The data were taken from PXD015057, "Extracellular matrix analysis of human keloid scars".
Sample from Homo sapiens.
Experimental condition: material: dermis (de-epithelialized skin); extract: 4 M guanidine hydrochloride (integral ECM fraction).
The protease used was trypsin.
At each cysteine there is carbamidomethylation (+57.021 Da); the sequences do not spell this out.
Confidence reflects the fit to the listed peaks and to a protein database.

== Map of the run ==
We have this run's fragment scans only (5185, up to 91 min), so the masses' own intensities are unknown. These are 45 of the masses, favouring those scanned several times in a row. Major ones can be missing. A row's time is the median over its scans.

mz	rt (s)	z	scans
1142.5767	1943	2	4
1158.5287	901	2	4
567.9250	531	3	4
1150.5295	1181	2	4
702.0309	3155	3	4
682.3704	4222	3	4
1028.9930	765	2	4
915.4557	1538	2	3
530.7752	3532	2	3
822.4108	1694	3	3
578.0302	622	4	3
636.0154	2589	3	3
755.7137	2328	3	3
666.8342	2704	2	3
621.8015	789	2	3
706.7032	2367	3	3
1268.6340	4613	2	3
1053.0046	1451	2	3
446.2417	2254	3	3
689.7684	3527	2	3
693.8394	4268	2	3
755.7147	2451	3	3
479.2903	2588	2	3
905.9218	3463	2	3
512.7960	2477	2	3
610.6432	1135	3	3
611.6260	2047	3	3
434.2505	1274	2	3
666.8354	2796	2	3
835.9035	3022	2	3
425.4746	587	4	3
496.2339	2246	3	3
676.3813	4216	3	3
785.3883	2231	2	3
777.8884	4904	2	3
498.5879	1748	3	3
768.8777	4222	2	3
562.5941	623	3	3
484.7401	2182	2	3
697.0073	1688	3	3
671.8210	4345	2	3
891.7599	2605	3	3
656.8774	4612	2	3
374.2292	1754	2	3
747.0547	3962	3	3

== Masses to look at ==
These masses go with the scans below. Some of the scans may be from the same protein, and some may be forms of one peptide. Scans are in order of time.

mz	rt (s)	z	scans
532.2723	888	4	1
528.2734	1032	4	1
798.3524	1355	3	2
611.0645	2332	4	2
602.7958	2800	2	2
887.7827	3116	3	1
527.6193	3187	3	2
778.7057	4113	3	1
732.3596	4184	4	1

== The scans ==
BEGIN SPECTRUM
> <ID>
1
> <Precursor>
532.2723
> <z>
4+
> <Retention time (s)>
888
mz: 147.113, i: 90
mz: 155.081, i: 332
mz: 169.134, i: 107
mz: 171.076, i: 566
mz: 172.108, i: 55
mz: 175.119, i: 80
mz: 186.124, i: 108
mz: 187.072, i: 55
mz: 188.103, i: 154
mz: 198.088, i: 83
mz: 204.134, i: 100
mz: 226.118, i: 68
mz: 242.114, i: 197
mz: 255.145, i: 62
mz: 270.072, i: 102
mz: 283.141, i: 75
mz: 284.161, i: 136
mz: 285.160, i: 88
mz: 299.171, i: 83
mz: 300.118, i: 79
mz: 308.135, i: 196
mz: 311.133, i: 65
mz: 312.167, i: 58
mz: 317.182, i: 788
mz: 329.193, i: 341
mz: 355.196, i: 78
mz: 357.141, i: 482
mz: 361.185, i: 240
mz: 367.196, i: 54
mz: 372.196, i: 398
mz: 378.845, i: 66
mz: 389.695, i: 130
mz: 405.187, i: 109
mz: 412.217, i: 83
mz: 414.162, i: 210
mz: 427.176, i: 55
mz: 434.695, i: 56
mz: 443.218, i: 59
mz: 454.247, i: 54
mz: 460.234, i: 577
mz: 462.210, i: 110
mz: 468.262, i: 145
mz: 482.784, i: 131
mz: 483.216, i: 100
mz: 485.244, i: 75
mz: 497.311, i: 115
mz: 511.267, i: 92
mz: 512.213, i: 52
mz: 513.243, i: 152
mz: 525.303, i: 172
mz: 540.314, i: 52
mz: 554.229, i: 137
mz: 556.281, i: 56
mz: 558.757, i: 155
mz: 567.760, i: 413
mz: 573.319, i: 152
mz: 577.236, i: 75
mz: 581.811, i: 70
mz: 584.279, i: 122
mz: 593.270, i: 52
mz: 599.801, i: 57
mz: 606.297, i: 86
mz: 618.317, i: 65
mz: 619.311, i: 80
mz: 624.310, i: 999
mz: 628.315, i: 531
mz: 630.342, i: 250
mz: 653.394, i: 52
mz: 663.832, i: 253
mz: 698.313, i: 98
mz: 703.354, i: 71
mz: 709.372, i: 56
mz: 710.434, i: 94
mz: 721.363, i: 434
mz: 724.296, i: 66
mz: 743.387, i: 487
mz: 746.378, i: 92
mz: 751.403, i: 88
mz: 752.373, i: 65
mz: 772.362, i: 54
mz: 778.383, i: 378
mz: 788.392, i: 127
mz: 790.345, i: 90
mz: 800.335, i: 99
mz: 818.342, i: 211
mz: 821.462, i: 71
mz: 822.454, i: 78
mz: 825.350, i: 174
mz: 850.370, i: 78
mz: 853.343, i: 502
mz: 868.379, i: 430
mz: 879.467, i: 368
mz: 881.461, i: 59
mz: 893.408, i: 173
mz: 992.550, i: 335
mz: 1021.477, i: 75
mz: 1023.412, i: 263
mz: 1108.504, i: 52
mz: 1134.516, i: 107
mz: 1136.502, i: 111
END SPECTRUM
Peak labels: 147.113 y1; 155.081 b2; 186.124 y2-H2O; 204.134 y2; 226.118 b5-NH3 2+; 242.114 int(P(+15.99)GA); 255.145 a3; 283.141 b3; 284.161 int(P(+15.99)GL); 299.171 y3-H2O; 308.135 int(P(+15.99)GH); 317.182 y3; 355.196 int(P(+15.99)GLA); 357.141 int(P(+15.99)GAD); 361.185 y7 2+; 367.196 b8-H2O 2+; 378.845 y12 3+; 389.695 y8 2+; 405.187 int(PP(+15.99)GH); 412.217 int(P(+15.99)GLAG); 414.162 int(P(+15.99)GADG); 454.247 y4; 468.262 b5; 511.267 y5; 525.303 int(P(+15.99)GLAGL); 558.757 y12-H2O 2+; 567.760 y12 2+; 581.811 b13 2+; 624.310 y6; 703.354 b16 2+; 721.363 y7; 751.403 b8; 778.383 y8; 822.454 b9; 879.467 b10; 893.408 y9; 992.550 b11; 1021.477 y11; 1134.516 y12
Peptide: GPQGKP(+15.99)GLAGLP(+15.99)GADGPP(+15.99)GHP(+15.99)GK [70%]

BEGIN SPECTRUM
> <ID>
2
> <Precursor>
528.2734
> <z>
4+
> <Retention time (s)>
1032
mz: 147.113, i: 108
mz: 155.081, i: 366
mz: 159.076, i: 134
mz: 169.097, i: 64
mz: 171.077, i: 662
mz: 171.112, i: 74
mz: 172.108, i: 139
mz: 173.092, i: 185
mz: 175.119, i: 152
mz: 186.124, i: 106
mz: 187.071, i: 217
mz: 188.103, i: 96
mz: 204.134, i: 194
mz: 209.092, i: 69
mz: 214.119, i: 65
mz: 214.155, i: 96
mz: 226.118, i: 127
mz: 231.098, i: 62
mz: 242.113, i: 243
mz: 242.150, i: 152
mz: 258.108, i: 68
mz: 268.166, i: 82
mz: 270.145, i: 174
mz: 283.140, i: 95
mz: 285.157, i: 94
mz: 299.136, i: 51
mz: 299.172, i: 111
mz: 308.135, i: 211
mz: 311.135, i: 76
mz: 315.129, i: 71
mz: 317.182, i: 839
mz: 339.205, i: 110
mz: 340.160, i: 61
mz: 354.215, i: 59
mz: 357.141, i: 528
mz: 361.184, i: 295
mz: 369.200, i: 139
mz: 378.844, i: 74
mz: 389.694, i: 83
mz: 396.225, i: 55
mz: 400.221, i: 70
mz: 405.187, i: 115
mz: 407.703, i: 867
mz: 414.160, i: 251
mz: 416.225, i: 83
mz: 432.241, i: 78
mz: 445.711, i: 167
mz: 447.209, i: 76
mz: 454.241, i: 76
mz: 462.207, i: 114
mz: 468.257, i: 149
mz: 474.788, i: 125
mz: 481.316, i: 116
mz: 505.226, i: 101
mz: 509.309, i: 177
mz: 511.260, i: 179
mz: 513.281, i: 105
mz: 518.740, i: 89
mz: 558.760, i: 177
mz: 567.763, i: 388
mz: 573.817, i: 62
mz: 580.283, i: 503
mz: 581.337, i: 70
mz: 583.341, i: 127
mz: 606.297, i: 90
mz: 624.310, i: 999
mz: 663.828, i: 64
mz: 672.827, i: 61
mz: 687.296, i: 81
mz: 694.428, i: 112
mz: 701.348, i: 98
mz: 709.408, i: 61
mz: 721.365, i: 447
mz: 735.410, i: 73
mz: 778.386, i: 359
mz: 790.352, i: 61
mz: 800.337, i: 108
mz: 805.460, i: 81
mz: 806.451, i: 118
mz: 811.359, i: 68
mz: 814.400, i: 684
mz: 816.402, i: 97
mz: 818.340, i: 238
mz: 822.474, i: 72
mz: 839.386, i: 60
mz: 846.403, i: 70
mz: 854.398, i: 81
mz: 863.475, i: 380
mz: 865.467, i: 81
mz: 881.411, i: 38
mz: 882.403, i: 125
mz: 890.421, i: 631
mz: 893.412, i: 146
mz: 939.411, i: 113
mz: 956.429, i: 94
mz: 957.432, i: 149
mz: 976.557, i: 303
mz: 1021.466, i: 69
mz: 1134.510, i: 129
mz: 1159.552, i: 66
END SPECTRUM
Peak labels: 147.113 y1; 155.081 b2; 186.124 y2-H2O; 204.134 y2; 226.118 b5-NH3 2+; 242.113 int(P(+15.99)GA); 242.150 int(GLA); 268.166 int(PGL); 283.140 b3; 299.172 y3-H2O; 308.135 int(P(+15.99)GH); 317.182 y3; 339.205 int(PGLA); 340.160 b4; 357.141 int(P(+15.99)GAD); 361.184 y7 2+; 378.844 y12 3+; 389.694 y8 2+; 396.225 int(PGLAG); 405.187 int(PP(+15.99)GH); 414.160 int(P(+15.99)GADG); 432.241 b10 2+; 447.209 y9 2+; 454.241 y4; 468.257 b5; 509.309 int(PGLAGL); 511.260 y5; 558.760 y12-H2O 2+; 567.763 y12 2+; 573.817 b13 2+; 624.310 y6; 721.365 y7; 735.410 b8; 778.386 y8; 806.451 b9; 863.475 b10; 893.412 y9; 976.557 b11; 1021.466 y11; 1134.510 y12
Peptide: GPQGKPGLAGLP(+15.99)GADGPP(+15.99)GHP(+15.99)GK [75%]

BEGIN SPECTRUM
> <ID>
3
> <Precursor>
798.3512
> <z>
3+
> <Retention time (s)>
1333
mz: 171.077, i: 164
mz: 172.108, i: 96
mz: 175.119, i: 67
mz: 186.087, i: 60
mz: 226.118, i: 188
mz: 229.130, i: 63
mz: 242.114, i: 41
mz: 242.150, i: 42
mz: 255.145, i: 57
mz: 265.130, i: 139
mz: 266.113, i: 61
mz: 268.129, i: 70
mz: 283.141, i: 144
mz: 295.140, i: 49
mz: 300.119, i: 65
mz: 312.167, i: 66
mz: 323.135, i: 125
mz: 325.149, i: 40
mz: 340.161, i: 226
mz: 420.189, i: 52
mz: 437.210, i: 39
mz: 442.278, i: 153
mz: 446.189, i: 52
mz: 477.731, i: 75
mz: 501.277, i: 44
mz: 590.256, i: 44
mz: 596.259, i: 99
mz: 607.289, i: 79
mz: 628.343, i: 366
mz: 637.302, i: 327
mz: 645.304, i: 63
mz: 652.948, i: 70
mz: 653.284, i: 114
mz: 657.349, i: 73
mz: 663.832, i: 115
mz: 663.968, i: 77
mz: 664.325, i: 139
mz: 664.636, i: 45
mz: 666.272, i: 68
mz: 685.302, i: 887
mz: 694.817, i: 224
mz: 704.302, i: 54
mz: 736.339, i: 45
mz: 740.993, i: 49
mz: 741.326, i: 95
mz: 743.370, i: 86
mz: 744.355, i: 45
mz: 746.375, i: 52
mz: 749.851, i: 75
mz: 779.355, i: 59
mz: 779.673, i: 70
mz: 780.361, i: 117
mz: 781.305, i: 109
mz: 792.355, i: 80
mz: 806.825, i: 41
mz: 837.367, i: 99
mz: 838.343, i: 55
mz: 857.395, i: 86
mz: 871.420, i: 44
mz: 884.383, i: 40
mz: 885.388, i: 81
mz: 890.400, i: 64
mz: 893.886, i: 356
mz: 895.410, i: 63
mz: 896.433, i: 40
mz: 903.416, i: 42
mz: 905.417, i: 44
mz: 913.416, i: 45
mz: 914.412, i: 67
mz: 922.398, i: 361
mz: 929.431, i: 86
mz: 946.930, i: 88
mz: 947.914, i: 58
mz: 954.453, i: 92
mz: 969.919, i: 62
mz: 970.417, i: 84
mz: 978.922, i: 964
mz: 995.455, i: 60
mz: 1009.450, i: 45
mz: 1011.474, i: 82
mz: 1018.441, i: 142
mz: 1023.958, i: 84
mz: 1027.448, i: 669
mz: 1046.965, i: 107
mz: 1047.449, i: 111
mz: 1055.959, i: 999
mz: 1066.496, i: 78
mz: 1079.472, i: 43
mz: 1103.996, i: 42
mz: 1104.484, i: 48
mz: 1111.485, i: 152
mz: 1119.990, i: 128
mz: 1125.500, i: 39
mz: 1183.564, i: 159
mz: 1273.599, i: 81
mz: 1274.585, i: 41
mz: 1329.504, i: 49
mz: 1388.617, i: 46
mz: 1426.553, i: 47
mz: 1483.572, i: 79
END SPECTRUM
Peak labels: 171.077 int(P(+15.99)G); 175.119 y1; 186.087 int(QG); 226.118 int(PQ); 255.145 a3; 265.130 b3-H2O; 266.113 b3-NH3; 268.129 int(GPP(+15.99)); 283.141 b3; 312.167 y3-NH3; 323.135 b4-NH3; 325.149 int(GPP(+15.99)G); 340.161 b4; 420.189 b5-NH3; 437.210 b5; 442.278 y4; 590.256 b7-NH3; 607.289 b7; 628.343 y6; 637.302 y12 2+; 694.817 y13 2+; 743.370 y7; 792.355 prec-H2O 3+; 837.367 y16 2+; 890.400 b10; 893.886 y17 2+; 922.398 y18 2+; 929.431 y9; 969.919 y19-H2O 2+; 970.417 y19-NH3 2+; 978.922 y19 2+; 1018.441 y20-H2O 2+; 1027.448 y20 2+; 1047.449 y21-NH3 2+; 1055.959 y21 2+; 1111.485 y22-NH3 2+; 1119.990 y22 2+; 1273.599 y12; 1388.617 y13
Peptide: GPQGPP(+15.99)GP(+15.99)P(+15.99)GDDGMRGEDGEIGPR [75%]

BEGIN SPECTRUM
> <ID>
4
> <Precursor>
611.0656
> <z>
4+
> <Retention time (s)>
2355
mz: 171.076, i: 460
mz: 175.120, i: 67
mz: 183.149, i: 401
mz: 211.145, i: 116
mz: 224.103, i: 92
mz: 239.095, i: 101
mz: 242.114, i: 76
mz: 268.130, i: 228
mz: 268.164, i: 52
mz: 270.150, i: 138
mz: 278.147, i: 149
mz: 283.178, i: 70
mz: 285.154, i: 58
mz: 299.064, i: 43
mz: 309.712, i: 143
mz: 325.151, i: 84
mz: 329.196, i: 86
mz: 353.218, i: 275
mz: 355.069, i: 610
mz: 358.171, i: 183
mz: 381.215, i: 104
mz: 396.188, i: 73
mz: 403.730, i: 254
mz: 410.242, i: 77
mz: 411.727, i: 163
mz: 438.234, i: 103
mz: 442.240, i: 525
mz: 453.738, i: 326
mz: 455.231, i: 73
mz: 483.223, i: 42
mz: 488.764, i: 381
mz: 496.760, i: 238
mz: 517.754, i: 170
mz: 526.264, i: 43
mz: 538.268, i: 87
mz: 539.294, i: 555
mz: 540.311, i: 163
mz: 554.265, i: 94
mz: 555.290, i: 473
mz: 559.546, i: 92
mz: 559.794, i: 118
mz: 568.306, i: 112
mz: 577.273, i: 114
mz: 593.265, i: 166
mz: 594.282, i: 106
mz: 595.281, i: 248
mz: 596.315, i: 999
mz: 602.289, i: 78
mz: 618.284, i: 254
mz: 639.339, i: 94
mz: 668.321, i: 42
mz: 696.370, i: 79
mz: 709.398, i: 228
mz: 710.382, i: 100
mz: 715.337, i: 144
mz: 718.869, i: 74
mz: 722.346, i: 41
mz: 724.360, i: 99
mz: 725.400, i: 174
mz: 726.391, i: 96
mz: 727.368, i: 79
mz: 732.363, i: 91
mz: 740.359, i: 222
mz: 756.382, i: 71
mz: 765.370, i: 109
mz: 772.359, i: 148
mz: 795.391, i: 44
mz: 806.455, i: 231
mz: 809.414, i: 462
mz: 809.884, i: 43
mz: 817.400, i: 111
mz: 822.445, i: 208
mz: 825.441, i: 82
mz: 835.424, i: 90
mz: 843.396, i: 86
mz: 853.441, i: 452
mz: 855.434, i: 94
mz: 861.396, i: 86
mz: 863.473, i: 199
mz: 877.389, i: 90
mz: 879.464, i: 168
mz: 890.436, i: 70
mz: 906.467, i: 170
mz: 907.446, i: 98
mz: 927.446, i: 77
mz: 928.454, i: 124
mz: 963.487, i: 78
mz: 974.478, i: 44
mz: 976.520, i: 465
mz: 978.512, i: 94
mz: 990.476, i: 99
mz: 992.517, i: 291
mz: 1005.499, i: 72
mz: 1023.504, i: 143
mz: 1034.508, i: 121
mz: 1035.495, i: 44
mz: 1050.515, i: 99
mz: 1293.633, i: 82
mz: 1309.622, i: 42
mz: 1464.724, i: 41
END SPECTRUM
Peak labels: 175.120 y1; 278.147 y5 2+; 411.727 b9 2+; 488.764 b11 2+; 538.268 y5-NH3; 555.290 y5; 595.281 y6-NH3; 668.321 y22 3+; 724.360 y16-H2O 2+; 725.400 b8; 756.382 b26 3+; 795.391 y26 3+; 809.414 b19-H2O 2+; 809.884 b19-NH3 2+; 822.445 b9; 879.464 b10; 906.467 b21-H2O 2+; 976.520 b11; 992.517 b23 2+; 1035.495 y11; 1050.515 y23 2+
Peptide: GARGPTGKPGPKGTSGGDGPPGPPGER [85%]

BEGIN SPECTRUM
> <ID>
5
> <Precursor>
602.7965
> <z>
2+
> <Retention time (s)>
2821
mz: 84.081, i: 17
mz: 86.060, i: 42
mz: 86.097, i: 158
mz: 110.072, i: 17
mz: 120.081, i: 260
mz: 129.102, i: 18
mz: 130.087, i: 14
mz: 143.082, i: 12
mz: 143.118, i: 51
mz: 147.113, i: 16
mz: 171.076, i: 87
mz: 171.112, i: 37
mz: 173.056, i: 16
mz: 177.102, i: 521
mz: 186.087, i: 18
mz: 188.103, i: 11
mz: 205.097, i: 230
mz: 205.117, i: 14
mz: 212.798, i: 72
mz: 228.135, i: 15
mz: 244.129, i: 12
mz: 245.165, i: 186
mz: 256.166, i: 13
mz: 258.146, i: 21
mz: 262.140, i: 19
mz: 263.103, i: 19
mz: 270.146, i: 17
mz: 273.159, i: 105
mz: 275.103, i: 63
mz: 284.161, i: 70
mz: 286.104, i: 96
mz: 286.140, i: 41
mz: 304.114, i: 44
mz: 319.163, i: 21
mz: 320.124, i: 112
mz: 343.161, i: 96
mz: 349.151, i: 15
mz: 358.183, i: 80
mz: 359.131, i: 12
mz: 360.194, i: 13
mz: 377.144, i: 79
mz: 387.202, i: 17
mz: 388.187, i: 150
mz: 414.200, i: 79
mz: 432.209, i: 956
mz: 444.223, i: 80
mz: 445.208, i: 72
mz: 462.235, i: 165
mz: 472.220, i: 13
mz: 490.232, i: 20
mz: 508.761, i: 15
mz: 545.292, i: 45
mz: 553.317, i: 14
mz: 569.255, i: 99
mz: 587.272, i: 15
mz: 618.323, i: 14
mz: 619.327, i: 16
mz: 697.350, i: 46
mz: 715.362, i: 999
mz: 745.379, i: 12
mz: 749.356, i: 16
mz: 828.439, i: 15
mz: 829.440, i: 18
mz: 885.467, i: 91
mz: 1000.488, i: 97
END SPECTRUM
Peak labels: 84.081 immonium K-NH3; 86.097 immonium L/I; 120.081 immonium F; 129.102 y1-H2O; 130.087 y1-NH3; 143.082 int(P(+15.99)G-CO); 143.118 int(GL-CO); 147.113 y1; 171.076 int(P(+15.99)G); 171.112 int(GL); 173.056 int(DG); 177.102 a2; 205.097 b2; 244.129 y2-H2O; 262.140 y2; 263.103 int(FD); 284.161 int(GLP(+15.99)); 286.104 int(P(+15.99)GD); 286.140 int(DGL); 319.163 y3; 320.124 b3; 349.151 a4; 358.183 y7 2+; 359.131 b4-H2O; 377.144 b4; 414.200 y4-H2O; 432.209 y4; 462.235 a5; 472.220 b5-H2O; 490.232 b5; 545.292 y5; 569.255 int(P(+15.99)GLP(+15.99)GD); 697.350 y7-H2O; 715.362 y7; 828.439 y8; 885.467 y9; 1000.488 y10
Peptide: GFDGLP(+15.99)GLP(+15.99)GDK [75%]

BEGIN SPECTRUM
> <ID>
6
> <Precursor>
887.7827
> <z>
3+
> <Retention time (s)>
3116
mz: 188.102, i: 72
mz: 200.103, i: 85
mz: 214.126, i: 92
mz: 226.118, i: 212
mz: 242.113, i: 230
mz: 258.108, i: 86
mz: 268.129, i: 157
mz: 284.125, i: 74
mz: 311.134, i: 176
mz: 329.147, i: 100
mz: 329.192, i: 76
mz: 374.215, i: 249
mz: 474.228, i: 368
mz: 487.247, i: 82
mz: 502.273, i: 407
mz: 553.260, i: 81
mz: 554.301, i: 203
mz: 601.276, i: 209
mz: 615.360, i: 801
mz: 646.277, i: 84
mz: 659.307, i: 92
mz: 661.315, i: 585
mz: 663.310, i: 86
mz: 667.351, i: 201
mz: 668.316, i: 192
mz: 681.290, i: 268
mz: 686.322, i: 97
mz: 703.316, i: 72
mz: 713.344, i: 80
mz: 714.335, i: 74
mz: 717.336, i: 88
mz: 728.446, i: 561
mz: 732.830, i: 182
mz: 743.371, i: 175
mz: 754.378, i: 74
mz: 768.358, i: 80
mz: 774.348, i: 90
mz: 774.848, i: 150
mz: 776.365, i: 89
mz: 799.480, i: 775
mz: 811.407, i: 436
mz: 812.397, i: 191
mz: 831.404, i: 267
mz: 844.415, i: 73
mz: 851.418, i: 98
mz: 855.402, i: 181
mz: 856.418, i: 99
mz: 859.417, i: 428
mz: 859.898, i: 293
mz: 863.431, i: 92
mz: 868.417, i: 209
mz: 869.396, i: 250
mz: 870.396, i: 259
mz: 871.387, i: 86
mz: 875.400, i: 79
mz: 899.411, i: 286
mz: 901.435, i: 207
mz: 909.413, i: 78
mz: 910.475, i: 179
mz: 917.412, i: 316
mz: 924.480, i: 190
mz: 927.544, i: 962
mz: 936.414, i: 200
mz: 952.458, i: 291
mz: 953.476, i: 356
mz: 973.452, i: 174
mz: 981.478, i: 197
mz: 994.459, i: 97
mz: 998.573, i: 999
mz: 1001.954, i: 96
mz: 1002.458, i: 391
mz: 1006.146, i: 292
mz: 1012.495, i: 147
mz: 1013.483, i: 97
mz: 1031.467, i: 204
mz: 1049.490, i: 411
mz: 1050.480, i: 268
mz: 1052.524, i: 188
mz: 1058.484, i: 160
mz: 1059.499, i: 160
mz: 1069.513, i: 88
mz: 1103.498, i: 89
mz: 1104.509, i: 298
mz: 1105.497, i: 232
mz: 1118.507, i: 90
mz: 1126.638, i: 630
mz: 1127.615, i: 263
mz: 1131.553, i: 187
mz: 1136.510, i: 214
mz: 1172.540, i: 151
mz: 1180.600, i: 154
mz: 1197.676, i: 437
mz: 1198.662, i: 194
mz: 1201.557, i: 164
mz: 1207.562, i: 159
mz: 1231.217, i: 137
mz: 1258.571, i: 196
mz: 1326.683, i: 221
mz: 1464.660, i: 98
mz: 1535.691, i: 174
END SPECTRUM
Peak labels: 311.134 int(AQE-H2O); 329.147 int(AQE); 374.215 y3; 502.273 y4; 615.360 y5; 659.307 b14-H2O 2+; 668.316 b14 2+; 728.446 y6; 732.830 b15 2+; 768.358 b16 2+; 799.480 y7; 927.544 y8; 936.414 b10; 998.573 y9; 1031.467 b11-H2O; 1049.490 b11; 1118.507 b12-H2O; 1126.638 y10; 1136.510 b12; 1197.676 y11; 1207.562 b13; 1464.660 b15; 1535.691 b16
Peptide: YGGDGSKGP(+15.99)TISAQEAQAQAILQQAR [60%]

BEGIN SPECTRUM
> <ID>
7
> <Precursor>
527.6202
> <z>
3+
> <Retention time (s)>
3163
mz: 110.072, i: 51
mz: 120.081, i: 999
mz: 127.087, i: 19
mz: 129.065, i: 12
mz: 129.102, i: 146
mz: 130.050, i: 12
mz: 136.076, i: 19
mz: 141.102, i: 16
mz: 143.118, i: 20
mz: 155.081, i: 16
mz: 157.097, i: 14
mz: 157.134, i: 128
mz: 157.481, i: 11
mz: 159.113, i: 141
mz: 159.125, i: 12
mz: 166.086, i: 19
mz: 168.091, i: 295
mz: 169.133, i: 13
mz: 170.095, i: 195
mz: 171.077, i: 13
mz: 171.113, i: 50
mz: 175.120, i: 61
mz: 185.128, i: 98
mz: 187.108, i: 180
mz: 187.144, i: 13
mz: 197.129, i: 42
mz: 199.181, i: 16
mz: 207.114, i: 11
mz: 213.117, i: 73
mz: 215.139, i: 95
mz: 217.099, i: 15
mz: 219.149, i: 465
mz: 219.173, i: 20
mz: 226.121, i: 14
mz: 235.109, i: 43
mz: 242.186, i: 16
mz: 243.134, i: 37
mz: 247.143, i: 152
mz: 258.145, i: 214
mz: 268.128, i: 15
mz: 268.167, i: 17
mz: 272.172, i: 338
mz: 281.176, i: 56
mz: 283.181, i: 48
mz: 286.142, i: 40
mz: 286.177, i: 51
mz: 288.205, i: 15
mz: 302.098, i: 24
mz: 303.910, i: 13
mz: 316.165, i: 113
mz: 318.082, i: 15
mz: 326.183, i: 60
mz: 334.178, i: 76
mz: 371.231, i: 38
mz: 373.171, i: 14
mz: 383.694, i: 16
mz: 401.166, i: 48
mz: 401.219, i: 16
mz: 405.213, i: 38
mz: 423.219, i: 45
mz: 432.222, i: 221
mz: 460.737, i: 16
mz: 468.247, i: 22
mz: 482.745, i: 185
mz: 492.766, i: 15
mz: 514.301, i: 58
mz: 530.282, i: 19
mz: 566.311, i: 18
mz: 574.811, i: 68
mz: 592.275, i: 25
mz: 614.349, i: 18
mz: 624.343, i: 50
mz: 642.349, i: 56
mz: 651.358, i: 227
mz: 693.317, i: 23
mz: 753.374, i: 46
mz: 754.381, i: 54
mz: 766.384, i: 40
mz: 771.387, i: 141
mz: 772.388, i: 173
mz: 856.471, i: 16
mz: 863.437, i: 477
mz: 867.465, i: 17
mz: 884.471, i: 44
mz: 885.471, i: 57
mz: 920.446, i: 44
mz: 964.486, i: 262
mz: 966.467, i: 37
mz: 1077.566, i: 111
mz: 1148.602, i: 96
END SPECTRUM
Peak labels: 110.072 immonium H; 120.081 immonium F; 143.118 int(VA-CO); 157.134 int(AI-CO); 159.113 int(SV-CO); 171.113 int(VA); 175.120 y1; 185.128 int(AI); 187.108 int(SV); 187.144 int(IT-CO); 197.129 int(IT-H2O); 207.114 int(FS-CO); 215.139 int(IT); 217.099 int(FS-H2O); 219.149 a2; 235.109 int(FS); 243.134 int(LE); 247.143 b2; 258.145 int(SVA); 268.167 int(AIT-H2O); 272.172 y2; 286.177 int(AIT); 316.165 b3-H2O; 326.183 y5 2+; 334.178 b3; 371.231 int(SVAI); 383.694 y6 2+; 401.219 y3; 405.213 int(FSVA); 423.219 y7-H2O 2+; 432.222 y7 2+; 482.745 y8 2+; 514.301 y4; 530.282 y9-H2O 2+; 574.811 y10 2+; 592.275 int(PDHLE); 624.343 y11 2+; 651.358 y5; 766.384 y6; 863.437 y7; 964.486 y8; 1077.566 y9; 1148.602 y10
Peptide: VFSVAITPDHLEPR [99%]

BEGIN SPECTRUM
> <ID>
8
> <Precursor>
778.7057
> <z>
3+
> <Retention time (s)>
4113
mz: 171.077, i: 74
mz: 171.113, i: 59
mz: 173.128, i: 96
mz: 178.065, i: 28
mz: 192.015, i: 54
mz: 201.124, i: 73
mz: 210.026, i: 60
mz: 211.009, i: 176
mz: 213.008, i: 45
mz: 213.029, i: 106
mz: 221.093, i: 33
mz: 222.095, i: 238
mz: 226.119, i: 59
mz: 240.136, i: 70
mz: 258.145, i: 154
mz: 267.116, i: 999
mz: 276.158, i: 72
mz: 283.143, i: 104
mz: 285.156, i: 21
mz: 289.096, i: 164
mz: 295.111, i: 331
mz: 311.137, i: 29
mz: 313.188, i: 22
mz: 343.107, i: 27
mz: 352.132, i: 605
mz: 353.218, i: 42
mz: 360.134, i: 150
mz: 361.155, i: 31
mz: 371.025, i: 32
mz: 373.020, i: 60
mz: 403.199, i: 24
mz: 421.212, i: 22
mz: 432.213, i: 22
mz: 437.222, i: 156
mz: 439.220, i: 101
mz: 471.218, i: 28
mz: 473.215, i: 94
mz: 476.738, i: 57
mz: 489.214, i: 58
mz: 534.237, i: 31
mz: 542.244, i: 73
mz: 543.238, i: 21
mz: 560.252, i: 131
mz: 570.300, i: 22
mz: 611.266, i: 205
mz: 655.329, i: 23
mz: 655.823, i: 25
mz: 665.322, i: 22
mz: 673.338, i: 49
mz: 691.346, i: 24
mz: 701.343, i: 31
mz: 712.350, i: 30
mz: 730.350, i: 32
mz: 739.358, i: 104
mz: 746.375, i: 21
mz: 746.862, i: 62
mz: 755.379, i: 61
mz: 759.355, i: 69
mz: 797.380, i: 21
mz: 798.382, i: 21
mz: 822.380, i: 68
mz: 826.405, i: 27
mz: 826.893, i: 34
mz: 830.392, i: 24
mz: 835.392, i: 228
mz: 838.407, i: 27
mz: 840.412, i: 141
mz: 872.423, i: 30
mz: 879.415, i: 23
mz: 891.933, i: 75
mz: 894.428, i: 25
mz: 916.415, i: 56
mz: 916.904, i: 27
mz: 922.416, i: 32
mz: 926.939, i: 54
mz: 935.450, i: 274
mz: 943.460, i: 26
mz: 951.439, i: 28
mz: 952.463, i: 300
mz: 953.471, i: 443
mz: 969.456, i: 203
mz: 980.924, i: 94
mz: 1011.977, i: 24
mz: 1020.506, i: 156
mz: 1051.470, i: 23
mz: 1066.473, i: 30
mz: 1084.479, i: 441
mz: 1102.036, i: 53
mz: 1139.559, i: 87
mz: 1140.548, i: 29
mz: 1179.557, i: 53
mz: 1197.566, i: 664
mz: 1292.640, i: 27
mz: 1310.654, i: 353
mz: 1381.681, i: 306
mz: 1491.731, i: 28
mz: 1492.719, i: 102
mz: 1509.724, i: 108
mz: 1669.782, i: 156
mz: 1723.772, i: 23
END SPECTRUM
Peak labels: 171.113 int(GI); 173.128 int(IS-CO); 201.124 int(IS); 221.093 int(YG); 258.145 y2-H2O; 267.116 a2; 276.158 y2; 289.096 int(CQ); 295.111 b2; 313.188 int(QAI); 352.132 b3; 360.134 int(CQA); 361.155 int(SLC); 421.212 y3-H2O; 439.220 y3; 473.215 int(LCQA); 489.214 int(SLCQ); 534.237 b5-H2O; 611.266 y5; 655.823 y11 2+; 665.322 b6; 691.346 y12 2+; 739.358 y6; 746.375 y13-H2O 2+; 746.862 y13-NH3 2+; 755.379 y13 2+; 826.893 y14-NH3 2+; 835.392 y14 2+; 840.412 y7; 891.933 y15 2+; 926.939 y16-NH3 2+; 935.450 y16 2+; 951.439 y8-H2O; 969.456 y8; 1011.977 y18-NH3 2+; 1020.506 y18 2+; 1066.473 y9-H2O; 1084.479 y9; 1102.036 y19 2+; 1179.557 y10-H2O; 1197.566 y10; 1292.640 y11-H2O; 1310.654 y11; 1381.681 y12; 1491.731 y13-H2O; 1492.719 y13-NH3; 1509.724 y13; 1669.782 y14
Peptide: MYGISLCQAILDETKGDYEK [99%]

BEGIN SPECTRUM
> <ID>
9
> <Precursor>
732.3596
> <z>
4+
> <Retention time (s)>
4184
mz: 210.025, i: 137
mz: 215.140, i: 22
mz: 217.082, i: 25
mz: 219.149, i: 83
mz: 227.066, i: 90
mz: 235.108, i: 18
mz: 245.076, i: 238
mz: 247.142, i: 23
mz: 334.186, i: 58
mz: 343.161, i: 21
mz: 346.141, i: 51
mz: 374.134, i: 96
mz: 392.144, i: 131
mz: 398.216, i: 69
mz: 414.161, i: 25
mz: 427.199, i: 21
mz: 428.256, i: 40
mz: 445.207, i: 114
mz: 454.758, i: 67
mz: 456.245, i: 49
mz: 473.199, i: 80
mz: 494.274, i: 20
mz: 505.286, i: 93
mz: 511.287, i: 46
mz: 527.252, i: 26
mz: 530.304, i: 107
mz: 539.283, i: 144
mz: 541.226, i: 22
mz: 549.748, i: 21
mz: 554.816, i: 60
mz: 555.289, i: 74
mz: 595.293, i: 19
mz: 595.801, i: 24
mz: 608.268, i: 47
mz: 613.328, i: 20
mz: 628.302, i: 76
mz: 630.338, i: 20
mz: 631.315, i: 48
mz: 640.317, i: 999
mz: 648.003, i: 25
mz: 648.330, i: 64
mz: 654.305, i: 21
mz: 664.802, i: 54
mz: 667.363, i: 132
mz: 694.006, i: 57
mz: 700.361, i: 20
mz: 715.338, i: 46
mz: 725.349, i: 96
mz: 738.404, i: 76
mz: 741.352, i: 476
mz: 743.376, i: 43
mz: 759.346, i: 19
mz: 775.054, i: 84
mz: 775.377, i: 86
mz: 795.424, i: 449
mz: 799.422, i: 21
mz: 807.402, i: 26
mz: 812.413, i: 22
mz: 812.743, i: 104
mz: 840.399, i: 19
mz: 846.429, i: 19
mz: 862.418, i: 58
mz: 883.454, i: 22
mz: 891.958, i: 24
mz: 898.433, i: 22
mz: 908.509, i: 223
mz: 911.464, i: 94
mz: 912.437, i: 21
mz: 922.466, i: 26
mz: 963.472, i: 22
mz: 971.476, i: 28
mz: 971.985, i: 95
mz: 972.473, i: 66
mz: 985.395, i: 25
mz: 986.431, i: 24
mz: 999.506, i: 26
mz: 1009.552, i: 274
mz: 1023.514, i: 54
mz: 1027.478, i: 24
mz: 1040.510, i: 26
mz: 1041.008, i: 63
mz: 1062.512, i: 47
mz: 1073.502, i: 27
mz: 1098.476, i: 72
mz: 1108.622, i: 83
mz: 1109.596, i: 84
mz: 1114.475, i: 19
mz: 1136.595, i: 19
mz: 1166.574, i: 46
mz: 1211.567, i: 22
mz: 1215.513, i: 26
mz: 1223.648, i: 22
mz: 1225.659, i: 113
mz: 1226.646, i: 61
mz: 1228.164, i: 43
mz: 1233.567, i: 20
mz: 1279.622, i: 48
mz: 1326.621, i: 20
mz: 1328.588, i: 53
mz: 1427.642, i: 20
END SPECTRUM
Peak labels: 217.082 a2; 227.066 b2-H2O; 245.076 b2; 334.186 y5 2+; 343.161 int(NIN(+0.98)); 374.134 b3-H2O; 392.144 b3; 398.216 y7 2+; 454.758 y8 2+; 473.199 b4-H2O; 505.286 y9 2+; 530.304 y4; 554.816 y10 2+; 667.363 y5; 738.404 y6; 795.424 y7; 908.509 y8; 1009.552 y9; 1108.622 y10; 1223.648 y11
Peptide: EDFVLTAAHCWGSNIN(+0.98)VTLGAHNIQR as its M+2 isotope [80%]; alternatively EDFVLTAAHCWGSN(+0.98)INVTLGAHNIQR as its M+2 isotope [5%]

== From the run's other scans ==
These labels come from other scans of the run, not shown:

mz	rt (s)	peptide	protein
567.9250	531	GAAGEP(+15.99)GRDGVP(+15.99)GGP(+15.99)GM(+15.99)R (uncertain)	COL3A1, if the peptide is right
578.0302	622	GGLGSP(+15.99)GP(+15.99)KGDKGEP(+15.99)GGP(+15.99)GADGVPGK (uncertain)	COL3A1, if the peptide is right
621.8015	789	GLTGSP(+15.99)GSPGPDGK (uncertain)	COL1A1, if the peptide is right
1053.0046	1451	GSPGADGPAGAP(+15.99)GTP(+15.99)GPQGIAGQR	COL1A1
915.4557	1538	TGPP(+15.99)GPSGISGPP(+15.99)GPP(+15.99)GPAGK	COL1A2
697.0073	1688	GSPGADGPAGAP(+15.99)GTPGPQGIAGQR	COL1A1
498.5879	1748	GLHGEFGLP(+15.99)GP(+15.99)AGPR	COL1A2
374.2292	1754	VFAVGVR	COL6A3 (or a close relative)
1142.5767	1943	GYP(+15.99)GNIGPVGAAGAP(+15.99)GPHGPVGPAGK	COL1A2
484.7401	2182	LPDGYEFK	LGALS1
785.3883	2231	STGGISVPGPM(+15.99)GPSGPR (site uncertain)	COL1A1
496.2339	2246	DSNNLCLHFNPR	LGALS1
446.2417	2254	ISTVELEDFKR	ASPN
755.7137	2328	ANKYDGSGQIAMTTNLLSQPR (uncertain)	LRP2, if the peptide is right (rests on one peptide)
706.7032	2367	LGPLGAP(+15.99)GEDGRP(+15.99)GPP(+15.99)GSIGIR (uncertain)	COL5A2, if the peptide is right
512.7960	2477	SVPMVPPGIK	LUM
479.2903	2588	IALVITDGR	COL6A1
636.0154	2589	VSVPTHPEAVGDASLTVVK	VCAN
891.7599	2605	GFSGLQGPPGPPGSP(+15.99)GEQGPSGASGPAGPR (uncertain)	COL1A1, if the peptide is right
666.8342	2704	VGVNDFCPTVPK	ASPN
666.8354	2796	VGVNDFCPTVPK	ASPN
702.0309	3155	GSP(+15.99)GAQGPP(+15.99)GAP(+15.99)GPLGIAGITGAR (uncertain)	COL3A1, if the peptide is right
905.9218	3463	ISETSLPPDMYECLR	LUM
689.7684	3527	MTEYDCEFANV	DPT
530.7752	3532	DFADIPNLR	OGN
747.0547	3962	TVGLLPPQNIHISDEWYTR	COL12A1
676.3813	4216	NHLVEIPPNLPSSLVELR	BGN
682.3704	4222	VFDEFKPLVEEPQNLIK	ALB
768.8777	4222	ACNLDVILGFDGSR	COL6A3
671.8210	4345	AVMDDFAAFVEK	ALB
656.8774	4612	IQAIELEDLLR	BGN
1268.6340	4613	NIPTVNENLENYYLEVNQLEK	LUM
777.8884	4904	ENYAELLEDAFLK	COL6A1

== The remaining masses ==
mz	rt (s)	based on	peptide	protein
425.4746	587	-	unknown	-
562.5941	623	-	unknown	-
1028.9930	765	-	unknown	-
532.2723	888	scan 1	GPQGKP(+15.99)GLAGLP(+15.99)GADGPP(+15.99)GHP(+15.99)GK (uncertain)	COL11A1, if the peptide is right
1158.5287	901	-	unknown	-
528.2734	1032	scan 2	GPQGKPGLAGLP(+15.99)GADGPP(+15.99)GHP(+15.99)GK (uncertain)	COL11A1, if the peptide is right
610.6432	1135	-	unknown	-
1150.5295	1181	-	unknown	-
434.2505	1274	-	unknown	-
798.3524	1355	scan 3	GPQGPP(+15.99)GP(+15.99)P(+15.99)GDDGMRGEDGEIGPR (uncertain)	COL11A1, if the peptide is right
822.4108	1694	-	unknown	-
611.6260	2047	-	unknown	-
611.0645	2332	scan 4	GARGPTGKPGPKGTSGGDGPPGPPGER	COL11A1
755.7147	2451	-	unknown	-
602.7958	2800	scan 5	GFDGLP(+15.99)GLP(+15.99)GDK (uncertain)	COL11A1, if the peptide is right
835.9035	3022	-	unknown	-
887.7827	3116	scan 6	YGGDGSKGP(+15.99)TISAQEAQAQAILQQAR (uncertain)	COL11A1, if the peptide is right
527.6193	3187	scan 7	VFSVAITPDHLEPR	COL6A1
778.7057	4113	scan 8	MYGISLCQAILDETKGDYEK	ANXA1
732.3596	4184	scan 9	EDFVLTAAHCWGSNIN(+0.98)VTLGAHNIQR as its M+2 isotope (uncertain)	CTSG
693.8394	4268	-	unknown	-